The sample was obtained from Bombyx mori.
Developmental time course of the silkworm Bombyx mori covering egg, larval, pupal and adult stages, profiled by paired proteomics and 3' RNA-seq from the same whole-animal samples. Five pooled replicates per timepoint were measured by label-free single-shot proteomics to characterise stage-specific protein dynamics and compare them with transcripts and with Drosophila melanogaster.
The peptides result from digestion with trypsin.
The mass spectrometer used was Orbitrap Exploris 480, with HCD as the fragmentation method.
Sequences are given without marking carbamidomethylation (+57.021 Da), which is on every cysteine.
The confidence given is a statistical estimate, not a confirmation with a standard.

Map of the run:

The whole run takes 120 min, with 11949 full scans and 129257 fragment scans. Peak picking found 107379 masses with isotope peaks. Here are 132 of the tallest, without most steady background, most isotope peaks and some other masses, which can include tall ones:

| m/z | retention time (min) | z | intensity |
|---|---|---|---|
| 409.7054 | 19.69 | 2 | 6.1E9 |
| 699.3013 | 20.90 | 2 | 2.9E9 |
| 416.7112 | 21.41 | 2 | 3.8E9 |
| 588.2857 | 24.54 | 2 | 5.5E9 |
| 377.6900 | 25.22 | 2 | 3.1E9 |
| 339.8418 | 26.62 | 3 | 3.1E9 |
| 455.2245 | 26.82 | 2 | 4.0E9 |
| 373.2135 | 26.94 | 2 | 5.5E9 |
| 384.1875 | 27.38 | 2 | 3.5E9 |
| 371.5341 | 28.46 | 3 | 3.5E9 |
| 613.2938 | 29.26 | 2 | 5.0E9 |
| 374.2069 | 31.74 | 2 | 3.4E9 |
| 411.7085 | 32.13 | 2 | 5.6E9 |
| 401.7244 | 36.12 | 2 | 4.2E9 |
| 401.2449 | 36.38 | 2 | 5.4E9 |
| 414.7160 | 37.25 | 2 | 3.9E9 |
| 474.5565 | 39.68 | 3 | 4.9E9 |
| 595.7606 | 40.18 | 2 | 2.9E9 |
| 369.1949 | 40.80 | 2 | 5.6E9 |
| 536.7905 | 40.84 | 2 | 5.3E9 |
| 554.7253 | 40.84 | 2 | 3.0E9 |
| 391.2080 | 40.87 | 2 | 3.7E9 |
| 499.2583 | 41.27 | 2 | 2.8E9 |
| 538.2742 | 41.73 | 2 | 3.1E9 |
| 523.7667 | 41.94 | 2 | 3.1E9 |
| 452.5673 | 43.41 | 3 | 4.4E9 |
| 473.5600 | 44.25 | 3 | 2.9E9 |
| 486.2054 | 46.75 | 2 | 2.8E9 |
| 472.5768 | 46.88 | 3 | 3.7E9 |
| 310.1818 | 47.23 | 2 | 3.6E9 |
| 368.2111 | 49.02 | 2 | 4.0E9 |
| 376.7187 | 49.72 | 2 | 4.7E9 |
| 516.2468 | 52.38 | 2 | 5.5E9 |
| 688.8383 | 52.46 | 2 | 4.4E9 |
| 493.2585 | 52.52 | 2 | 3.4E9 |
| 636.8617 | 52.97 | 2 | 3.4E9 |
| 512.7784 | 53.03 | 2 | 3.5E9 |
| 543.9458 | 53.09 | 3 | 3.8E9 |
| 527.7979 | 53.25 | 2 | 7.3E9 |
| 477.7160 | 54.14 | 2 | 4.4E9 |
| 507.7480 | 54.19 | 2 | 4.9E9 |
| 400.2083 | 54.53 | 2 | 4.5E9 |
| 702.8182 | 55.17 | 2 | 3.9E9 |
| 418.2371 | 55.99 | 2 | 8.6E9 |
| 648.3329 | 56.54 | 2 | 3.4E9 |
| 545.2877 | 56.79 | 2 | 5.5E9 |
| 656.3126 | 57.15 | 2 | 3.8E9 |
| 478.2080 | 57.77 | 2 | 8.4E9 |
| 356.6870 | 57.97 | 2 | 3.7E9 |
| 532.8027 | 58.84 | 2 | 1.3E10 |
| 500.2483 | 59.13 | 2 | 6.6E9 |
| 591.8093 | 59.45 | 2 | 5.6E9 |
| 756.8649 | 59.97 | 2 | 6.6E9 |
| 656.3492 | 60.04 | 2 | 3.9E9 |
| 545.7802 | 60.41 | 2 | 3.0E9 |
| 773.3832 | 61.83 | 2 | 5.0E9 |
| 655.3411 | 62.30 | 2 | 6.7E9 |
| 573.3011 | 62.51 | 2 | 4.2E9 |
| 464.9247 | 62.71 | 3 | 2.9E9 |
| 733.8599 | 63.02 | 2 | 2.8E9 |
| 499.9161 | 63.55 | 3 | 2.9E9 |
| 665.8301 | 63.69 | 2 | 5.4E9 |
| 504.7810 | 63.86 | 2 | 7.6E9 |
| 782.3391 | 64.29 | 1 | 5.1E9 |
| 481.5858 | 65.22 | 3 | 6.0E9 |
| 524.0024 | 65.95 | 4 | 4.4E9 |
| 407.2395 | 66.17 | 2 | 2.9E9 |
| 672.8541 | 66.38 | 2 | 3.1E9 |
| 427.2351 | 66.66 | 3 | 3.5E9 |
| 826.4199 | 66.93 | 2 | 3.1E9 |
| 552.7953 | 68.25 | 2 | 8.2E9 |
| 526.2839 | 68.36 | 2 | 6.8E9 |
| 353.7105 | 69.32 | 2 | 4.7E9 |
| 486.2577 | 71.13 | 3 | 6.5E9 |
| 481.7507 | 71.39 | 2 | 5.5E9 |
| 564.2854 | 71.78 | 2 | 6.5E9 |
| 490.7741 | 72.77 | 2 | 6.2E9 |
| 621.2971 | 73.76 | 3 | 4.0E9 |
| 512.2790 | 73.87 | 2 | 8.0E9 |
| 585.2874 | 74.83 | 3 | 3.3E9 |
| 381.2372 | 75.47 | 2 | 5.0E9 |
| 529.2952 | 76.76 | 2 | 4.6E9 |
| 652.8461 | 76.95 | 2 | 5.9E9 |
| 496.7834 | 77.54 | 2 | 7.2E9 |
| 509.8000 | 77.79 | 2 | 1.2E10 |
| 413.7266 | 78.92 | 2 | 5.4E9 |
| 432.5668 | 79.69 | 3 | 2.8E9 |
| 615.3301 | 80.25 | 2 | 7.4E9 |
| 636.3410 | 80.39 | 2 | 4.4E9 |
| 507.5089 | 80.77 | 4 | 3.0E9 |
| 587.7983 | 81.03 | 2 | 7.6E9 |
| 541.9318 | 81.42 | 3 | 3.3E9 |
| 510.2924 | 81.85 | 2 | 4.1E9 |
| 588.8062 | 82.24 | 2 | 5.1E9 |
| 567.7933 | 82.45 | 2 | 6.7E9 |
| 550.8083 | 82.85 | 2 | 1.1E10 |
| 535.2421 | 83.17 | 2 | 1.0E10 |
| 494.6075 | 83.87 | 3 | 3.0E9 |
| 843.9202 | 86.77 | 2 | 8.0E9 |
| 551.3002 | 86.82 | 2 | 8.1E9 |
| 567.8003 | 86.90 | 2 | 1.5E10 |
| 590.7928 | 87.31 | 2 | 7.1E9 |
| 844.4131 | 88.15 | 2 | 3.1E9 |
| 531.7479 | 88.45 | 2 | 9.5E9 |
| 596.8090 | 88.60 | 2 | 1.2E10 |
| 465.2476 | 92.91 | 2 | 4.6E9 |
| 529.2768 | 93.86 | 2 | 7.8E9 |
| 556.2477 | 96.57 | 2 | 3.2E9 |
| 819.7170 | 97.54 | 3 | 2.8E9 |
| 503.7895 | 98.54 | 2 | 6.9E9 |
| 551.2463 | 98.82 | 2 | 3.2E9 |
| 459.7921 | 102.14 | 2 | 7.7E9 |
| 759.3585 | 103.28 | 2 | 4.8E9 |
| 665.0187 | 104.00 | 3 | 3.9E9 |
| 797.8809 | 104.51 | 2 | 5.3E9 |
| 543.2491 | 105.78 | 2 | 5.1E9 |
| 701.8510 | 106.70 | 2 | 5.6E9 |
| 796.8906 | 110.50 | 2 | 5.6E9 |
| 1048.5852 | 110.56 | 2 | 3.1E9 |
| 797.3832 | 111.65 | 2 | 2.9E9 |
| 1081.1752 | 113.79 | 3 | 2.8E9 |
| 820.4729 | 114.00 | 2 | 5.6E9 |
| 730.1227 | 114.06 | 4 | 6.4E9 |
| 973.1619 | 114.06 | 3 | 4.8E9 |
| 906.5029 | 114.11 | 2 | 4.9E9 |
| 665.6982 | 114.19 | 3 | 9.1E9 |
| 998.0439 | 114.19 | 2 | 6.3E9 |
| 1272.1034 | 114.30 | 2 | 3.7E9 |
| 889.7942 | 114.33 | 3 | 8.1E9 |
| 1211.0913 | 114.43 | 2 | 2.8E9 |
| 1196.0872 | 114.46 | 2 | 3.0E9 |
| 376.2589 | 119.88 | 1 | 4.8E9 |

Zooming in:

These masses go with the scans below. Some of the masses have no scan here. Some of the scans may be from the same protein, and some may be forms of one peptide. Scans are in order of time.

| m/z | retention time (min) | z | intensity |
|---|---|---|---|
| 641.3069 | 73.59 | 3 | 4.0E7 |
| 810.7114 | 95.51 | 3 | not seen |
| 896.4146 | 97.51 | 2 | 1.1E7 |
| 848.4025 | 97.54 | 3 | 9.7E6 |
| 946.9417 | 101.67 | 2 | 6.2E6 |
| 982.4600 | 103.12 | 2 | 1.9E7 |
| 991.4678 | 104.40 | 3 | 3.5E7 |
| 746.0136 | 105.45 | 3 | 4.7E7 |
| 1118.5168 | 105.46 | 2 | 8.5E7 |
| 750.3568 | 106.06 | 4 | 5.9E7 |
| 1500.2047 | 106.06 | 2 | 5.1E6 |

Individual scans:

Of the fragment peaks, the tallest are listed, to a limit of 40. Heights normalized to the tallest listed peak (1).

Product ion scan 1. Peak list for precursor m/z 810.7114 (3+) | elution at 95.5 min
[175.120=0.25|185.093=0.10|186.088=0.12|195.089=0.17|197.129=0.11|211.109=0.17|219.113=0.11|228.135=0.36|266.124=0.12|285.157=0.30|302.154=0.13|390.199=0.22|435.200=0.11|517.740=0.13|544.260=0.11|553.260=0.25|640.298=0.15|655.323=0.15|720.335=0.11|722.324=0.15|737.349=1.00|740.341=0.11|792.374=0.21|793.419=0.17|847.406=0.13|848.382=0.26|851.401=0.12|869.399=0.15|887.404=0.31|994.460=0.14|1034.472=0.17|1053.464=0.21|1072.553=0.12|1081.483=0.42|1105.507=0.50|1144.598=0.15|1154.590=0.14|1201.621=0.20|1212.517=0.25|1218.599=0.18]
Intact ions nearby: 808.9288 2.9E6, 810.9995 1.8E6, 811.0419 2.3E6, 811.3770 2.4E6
What it could be: {"GHSQGATTFFALMSEQPSYNEK": "90%"}
Interpreted peaks:
185.093: internal PS
186.088: internal QG
195.089: b2
219.113: internal FA
390.199: y3
435.200: b9-H2O^2
517.740: b10^2
544.260: b11-H2O^2
553.260: y4
640.298: y5
722.324: b8-H2O
737.349: y6
740.341: b8
847.406: y7-H2O
848.382: y7-NH3
869.399: b9-H2O
887.404: b9
994.460: y8
1034.472: b10
1081.483: y9
1105.507: b11
1212.517: y10
1218.599: b12

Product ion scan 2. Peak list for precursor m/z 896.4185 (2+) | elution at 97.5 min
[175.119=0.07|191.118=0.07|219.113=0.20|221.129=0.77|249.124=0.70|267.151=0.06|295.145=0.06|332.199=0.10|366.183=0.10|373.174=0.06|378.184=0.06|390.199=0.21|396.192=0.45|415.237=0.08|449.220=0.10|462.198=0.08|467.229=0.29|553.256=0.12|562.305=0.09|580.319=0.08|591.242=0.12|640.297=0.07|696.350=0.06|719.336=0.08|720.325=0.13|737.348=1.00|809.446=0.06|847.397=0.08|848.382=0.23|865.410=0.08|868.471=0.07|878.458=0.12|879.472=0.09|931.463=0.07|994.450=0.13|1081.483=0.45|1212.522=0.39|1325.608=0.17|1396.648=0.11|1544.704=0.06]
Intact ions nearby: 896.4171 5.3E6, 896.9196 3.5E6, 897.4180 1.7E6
Compared with scan 1, the neutral mass is about 638.29 Da lighter. Recurring here: scan 1's y3, y5, y6, y8, y9 and y10. Shifted by that mass: scan 1's b10 to 396.192 (b3 here), b12 to 580.319 (b5 here).
What it could be: {"TFFALMSEQPSYNEK": "99%"}
Interpreted peaks:
191.118: internal FA-CO
219.113: internal FA
221.129: a2
249.124: b2
267.151: internal FF-CO
295.145: internal FF
332.199: internal FAL
366.183: internal FFA
373.174: y3-NH3
378.184: b3-H2O
390.199: y3
396.192: b3
449.220: b4-H2O
462.198: internal PSYN
467.229: b4
562.305: b5-H2O
580.319: b5
591.242: internal PSYNE
640.297: y5
719.336: y6-H2O
720.325: y6-NH3
737.348: y6
847.397: y7-H2O
848.382: y7-NH3
865.410: y7
994.450: y8
1081.483: y9
1212.522: y10
1325.608: y11
1396.648: y12

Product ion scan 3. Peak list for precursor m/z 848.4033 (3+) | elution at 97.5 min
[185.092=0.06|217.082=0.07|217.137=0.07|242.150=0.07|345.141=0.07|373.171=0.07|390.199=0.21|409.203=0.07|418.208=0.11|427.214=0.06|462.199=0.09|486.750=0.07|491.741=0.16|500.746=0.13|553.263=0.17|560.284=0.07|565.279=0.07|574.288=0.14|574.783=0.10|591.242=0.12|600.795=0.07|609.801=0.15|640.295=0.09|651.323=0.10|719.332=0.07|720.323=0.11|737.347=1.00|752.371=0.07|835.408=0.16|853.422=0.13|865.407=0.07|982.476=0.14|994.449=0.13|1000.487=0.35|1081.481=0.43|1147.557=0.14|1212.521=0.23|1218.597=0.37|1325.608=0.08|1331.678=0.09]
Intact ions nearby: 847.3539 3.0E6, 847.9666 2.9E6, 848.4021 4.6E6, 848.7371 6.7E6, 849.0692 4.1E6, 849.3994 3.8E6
Relative to scan 1, this peptide measures about 113.08 Da heavier. Recurring here: that scan's y3, y4, y5, y6, y8, y9 and y10. Moved by the same mass: scan 1's b8 to 853.422 (b9 here), b9 to 1000.487 (b10 here), b10 to 1147.557 (b11 here), b11 to 1218.597 (b12 here), b12 to 1331.678 (b13 here).
What it could be: {"IGHSQGATTFFALMSEQPSYNEK": "99%"}
Interpreted peaks:
185.092: internal PS
217.082: internal SE
345.141: internal SEQ
373.171: y3-NH3
390.199: y3
418.208: b9-H2O^2
427.214: b9^2
462.199: internal PSYN
491.741: b10-H2O^2
500.746: b10^2
553.263: y4
565.279: b11-H2O^2
591.242: internal PSYNE
600.795: b12-H2O^2
609.801: b12^2
640.295: y5
651.323: b7
719.332: y6-H2O
720.323: y6-NH3
737.347: y6
752.371: b8
835.408: b9-H2O
853.422: b9
865.407: y7
994.449: y8
1000.487: b10
1081.481: y9
1147.557: b11
1212.521: y10
1218.597: b12
1325.608: y11
1331.678: b13

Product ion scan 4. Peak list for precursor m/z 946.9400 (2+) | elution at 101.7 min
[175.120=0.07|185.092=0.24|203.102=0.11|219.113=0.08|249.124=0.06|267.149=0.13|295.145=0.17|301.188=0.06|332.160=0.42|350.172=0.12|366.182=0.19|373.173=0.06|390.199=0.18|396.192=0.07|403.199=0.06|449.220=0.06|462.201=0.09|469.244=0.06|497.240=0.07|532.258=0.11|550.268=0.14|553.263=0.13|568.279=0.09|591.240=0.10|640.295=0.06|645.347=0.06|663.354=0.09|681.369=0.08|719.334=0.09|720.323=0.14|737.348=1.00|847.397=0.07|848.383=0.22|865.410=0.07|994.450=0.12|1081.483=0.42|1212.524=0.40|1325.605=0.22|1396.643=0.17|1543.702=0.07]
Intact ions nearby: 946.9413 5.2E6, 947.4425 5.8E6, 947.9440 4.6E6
Relative to scan 2, this peptide measures about 101.04 Da heavier. Recurring here: scan 2's y5, y6, y7, y8, y9, y10, y11 and y12. Shifted by that mass: that scan's b2 to 350.172 (b3 here), b3 to 497.240 (b4 here), b4 to 568.279 (b5 here).
What it could be: {"TTFFALMSEQPSYNEK": "99%"}
Interpreted peaks:
185.092: b2-H2O
203.102: b2
219.113: internal FA
249.124: internal TF
267.149: internal FF-CO
295.145: internal FF
332.160: b3-H2O
350.172: b3
366.182: internal FFA
373.173: y3-NH3
390.199: y3
396.192: internal TFF
403.199: internal ALMS
462.201: internal PSYN
469.244: a4
497.240: b4
550.268: b5-H2O
553.263: y4
568.279: b5
591.240: internal PSYNE
640.295: y5
663.354: b6-H2O
719.334: y6-H2O
720.323: y6-NH3
737.348: y6
847.397: y7-H2O
848.383: y7-NH3
865.410: y7
994.450: y8
1081.483: y9
1212.524: y10
1325.605: y11
1396.643: y12
1543.702: y13

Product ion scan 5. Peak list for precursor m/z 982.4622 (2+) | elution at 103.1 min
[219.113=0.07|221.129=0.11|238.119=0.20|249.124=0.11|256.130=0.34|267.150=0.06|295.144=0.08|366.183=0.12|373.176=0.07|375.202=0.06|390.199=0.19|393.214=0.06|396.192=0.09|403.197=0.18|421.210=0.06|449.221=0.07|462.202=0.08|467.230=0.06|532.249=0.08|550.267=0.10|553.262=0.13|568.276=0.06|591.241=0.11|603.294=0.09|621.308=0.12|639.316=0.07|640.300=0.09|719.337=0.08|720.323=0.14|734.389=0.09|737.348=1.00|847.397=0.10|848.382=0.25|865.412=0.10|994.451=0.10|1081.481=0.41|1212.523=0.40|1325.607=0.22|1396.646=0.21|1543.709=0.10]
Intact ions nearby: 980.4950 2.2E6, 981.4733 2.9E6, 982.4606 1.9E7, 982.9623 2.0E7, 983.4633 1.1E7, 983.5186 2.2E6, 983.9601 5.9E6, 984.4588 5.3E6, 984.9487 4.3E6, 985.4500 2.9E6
Against scan 4, the neutral mass is about 71.04 Da heavier. Recurring here: that scan's y6, y7, y8, y9, y10, y11, y12 and y13. Shifted by that mass: scan 4's b3 to 421.210 (b4 here), b4 to 568.276 (b5 here), b5 to 639.316 (b6 here).
What it could be: {"ATTFFALMSEQPSYNEK": "99%"}
Interpreted peaks:
219.113: internal FA
221.129: internal TF-CO
249.124: internal TF
256.130: b3-H2O
267.150: internal FF-CO
295.144: internal FF
366.183: internal FFA
373.176: y3-NH3
390.199: y3
393.214: a4
396.192: internal TFF
403.197: b4-H2O
421.210: b4
462.202: internal PSYN
467.230: internal TFFA
550.267: b5-H2O
553.262: y4
568.276: b5
591.241: internal PSYNE
621.308: b6-H2O
639.316: b6
640.300: y5
719.337: y6-H2O
720.323: y6-NH3
734.389: b7-H2O
737.348: y6
847.397: y7-H2O
848.382: y7-NH3
865.412: y7
994.451: y8
1081.481: y9
1212.523: y10
1325.607: y11
1396.646: y12
1543.709: y13

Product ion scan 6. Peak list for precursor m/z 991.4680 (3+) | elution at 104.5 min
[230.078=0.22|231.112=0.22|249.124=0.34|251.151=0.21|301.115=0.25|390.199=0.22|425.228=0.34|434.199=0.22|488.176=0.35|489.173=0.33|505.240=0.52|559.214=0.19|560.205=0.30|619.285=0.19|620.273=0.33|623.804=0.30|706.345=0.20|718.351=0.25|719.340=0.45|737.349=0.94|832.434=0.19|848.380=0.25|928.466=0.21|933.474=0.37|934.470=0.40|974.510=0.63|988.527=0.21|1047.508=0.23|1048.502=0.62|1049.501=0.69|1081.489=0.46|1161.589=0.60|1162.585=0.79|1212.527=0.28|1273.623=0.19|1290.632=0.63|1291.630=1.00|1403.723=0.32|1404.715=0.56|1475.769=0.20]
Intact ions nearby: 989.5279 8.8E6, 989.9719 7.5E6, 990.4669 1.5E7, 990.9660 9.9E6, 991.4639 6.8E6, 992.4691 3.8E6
What it could be: {"LHYIGH[Oxidation]SQGATTFFALMSEQPSYNEK": "20%", "LHYIGHSQGATTFFALM[Oxidation]SEQPSYNEK": "15%", "something unlisted": "65%"}
Positional isomers that this scan does not fully resolve.
Interpreted peaks (best match):
251.151: b2
390.199: y3
505.240: b9^2
706.345: b13-H2O^2
719.340: y6-H2O
737.349: y6
848.380: y7-NH3
1081.489: y9
1212.527: y10

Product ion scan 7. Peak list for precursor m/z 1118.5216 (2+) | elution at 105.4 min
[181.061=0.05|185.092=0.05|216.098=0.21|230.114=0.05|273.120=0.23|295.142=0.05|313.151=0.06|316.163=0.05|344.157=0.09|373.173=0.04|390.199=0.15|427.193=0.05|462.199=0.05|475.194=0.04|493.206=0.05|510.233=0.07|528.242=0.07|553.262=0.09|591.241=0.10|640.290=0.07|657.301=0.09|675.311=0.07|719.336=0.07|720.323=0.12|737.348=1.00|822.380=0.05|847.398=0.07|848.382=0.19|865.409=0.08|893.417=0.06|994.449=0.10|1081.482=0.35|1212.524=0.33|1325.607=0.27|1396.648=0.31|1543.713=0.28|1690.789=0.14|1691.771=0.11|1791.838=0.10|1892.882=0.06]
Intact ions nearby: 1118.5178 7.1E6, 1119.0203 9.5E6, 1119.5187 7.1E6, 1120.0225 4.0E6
Against scan 1, this peptide measures about 194.08 Da lighter. Recurring here: that scan's y3, y4, y5, y6, y8, y9 and y10.
What it could be: {"SQGATTFFALMSEQPSYNEK": "99%"}
Interpreted peaks:
185.092: internal PS
216.098: b2
230.114: internal GAT
273.120: b3
295.142: internal QPS-H2O
313.151: internal QPS
316.163: a4
344.157: b4
373.173: y3-NH3
390.199: y3
427.193: b5-H2O
462.199: internal PSYN
528.242: b6-H2O
553.262: y4
591.241: internal PSYNE
640.290: y5
675.311: b7-H2O
719.336: y6-H2O
720.323: y6-NH3
737.348: y6
822.380: b8-H2O
847.398: y7-H2O
848.382: y7-NH3
865.409: y7
893.417: b9-H2O
994.449: y8
1081.482: y9
1212.524: y10
1325.607: y11
1396.648: y12
1543.713: y13
1690.789: y14
1791.838: y15
1892.882: y16

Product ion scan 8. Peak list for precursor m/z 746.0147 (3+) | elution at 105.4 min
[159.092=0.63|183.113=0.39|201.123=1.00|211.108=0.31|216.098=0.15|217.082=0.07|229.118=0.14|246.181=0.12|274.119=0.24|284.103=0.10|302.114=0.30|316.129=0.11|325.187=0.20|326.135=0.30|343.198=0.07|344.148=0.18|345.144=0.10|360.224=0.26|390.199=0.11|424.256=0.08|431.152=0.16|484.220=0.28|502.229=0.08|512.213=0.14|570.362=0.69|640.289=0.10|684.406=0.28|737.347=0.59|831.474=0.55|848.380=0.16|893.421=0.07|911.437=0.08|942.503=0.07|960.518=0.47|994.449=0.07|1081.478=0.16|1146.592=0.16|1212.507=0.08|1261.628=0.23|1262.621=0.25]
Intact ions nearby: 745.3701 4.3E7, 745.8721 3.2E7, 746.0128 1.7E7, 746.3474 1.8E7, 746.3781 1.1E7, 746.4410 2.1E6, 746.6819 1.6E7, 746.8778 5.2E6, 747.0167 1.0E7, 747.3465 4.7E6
The same neutral mass as scan 7, at another charge and at about the same time. Recurring here: that scan's b2, y3, y5, y6, y8, y9 and y10.
What it could be: {"SQGATTFFALMSEQPSYNEK": "90%"}
Interpreted peaks:
216.098: b2
390.199: y3
640.289: y5
737.347: y6
848.380: y7-NH3
893.421: b9-H2O
911.437: b9
994.449: y8
1081.478: y9
1212.507: y10

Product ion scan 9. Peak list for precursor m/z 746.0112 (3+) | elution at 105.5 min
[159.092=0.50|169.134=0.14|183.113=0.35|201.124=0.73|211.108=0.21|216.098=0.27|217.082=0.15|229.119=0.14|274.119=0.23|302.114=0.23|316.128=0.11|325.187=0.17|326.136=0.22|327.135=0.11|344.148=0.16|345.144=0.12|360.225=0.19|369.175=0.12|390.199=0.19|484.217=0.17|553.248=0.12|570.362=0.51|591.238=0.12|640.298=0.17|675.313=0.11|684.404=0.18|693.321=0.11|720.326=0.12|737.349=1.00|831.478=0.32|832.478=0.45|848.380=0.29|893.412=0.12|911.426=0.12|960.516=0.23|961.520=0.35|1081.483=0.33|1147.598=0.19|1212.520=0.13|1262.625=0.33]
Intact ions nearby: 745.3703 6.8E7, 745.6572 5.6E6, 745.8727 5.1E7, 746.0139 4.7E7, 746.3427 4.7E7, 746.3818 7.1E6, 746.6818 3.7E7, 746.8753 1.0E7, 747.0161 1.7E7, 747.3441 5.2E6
Same precursor as scan 8 and at about the same time. Shared peaks include that scan's b2, b9, y3, y5, y6, y9 and y10.
What it could be: {"SQGATTFFALMSEQPSYNEK": "90%"}
Interpreted peaks:
216.098: b2
345.144: internal SEQ
369.175: y6^2
390.199: y3
591.238: internal PSYNE
640.298: y5
675.313: b7-H2O
693.321: b7
720.326: y6-NH3
737.349: y6
848.380: y7-NH3
893.412: b9-H2O
911.426: b9
1081.483: y9
1212.520: y10

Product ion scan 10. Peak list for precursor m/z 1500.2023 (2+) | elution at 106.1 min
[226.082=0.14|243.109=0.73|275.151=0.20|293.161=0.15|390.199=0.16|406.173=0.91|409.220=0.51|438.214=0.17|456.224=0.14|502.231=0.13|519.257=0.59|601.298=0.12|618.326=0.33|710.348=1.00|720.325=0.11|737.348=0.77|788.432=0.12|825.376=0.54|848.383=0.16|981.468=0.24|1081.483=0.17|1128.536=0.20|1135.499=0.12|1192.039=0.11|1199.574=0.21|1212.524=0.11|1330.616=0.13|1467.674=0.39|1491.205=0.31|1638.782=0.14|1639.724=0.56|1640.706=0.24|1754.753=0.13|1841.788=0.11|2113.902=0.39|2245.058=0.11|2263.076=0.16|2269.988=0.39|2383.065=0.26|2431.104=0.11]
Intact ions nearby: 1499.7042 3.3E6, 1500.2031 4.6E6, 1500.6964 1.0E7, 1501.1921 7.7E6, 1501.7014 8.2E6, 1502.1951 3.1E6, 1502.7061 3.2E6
What it could be: no peptide assigned

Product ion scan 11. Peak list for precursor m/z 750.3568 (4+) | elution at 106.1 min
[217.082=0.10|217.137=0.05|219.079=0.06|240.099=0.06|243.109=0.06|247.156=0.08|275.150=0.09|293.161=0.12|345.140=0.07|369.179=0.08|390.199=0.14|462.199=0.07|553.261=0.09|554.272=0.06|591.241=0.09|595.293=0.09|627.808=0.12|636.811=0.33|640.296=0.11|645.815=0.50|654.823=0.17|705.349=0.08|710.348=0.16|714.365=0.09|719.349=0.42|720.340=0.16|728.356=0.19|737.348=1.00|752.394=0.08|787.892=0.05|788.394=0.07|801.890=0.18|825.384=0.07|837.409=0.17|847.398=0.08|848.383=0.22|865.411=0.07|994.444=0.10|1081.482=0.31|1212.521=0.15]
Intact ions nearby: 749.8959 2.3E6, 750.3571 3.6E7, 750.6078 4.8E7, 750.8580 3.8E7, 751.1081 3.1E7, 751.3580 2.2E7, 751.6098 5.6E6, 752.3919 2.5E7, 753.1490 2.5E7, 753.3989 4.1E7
Against scan 3, the neutral mass is about 455.21 Da heavier. The peaks in common include that scan's y3, y4, y5, y6, y7, y8, y9 and y10. Moved by the same mass, divided by the ion's charge: scan 3's b9^2 to 654.823 (b12^2 here), b10^2 to 728.356 (b13^2 here), b12^2 to 837.409 (b15^2 here).
What it could be: {"[Acetyl]-LHYIGHSQGATTFFALMSEQPSYNEK": "75%", "something unlisted": "25%"}
Interpreted peaks:
217.082: internal SE
219.079: internal MS
275.150: b2-H2O
293.161: b2
345.140: internal SEQ
369.179: y6^2
390.199: y3
462.199: internal PSYN
553.261: y4
591.241: internal PSYNE
595.293: b11-H2O^2
640.296: y5
645.815: b12-H2O^2
654.823: b12^2
728.356: b13^2
737.348: y6
801.890: b14^2
837.409: b15^2
847.398: y7-H2O
848.383: y7-NH3
865.411: y7
994.444: y8
1081.482: y9
1212.521: y10

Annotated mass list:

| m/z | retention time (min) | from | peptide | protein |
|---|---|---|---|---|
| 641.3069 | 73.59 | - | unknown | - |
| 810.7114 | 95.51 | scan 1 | GHSQGATTFFALMSEQPSYNEK | Egg-specific protein (Q17219) |
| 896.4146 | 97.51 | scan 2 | TFFALMSEQPSYNEK | Egg-specific protein (Q17219) |
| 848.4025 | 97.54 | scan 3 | IGHSQGATTFFALMSEQPSYNEK | Egg-specific protein (Q17219) |
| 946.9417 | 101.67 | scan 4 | TTFFALMSEQPSYNEK | Egg-specific protein (Q17219) |
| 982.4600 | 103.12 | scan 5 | ATTFFALMSEQPSYNEK | Egg-specific protein (Q17219) |
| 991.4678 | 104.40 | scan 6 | LHYIGH[Oxidation]SQGATTFFALMSEQPSYNEK (only a guess) | Egg-specific protein (Q17219), if the peptide is right |
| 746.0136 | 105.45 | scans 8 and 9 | SQGATTFFALMSEQPSYNEK | Egg-specific protein (Q17219) |
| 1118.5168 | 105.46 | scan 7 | SQGATTFFALMSEQPSYNEK | Egg-specific protein (Q17219) |
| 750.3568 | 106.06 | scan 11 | [Acetyl]-LHYIGHSQGATTFFALMSEQPSYNEK (uncertain) | Egg-specific protein (Q17219), if the peptide is right |
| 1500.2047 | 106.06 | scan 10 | unknown | - |

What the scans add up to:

- Scans 1, 2, 3, 4, 5, 7, 8 and 9: 6 peptides of Egg-specific protein (693022, Q17219). These scans cover residues 325-347 of its 559 residues. Scans 6 and 11 may belong here too.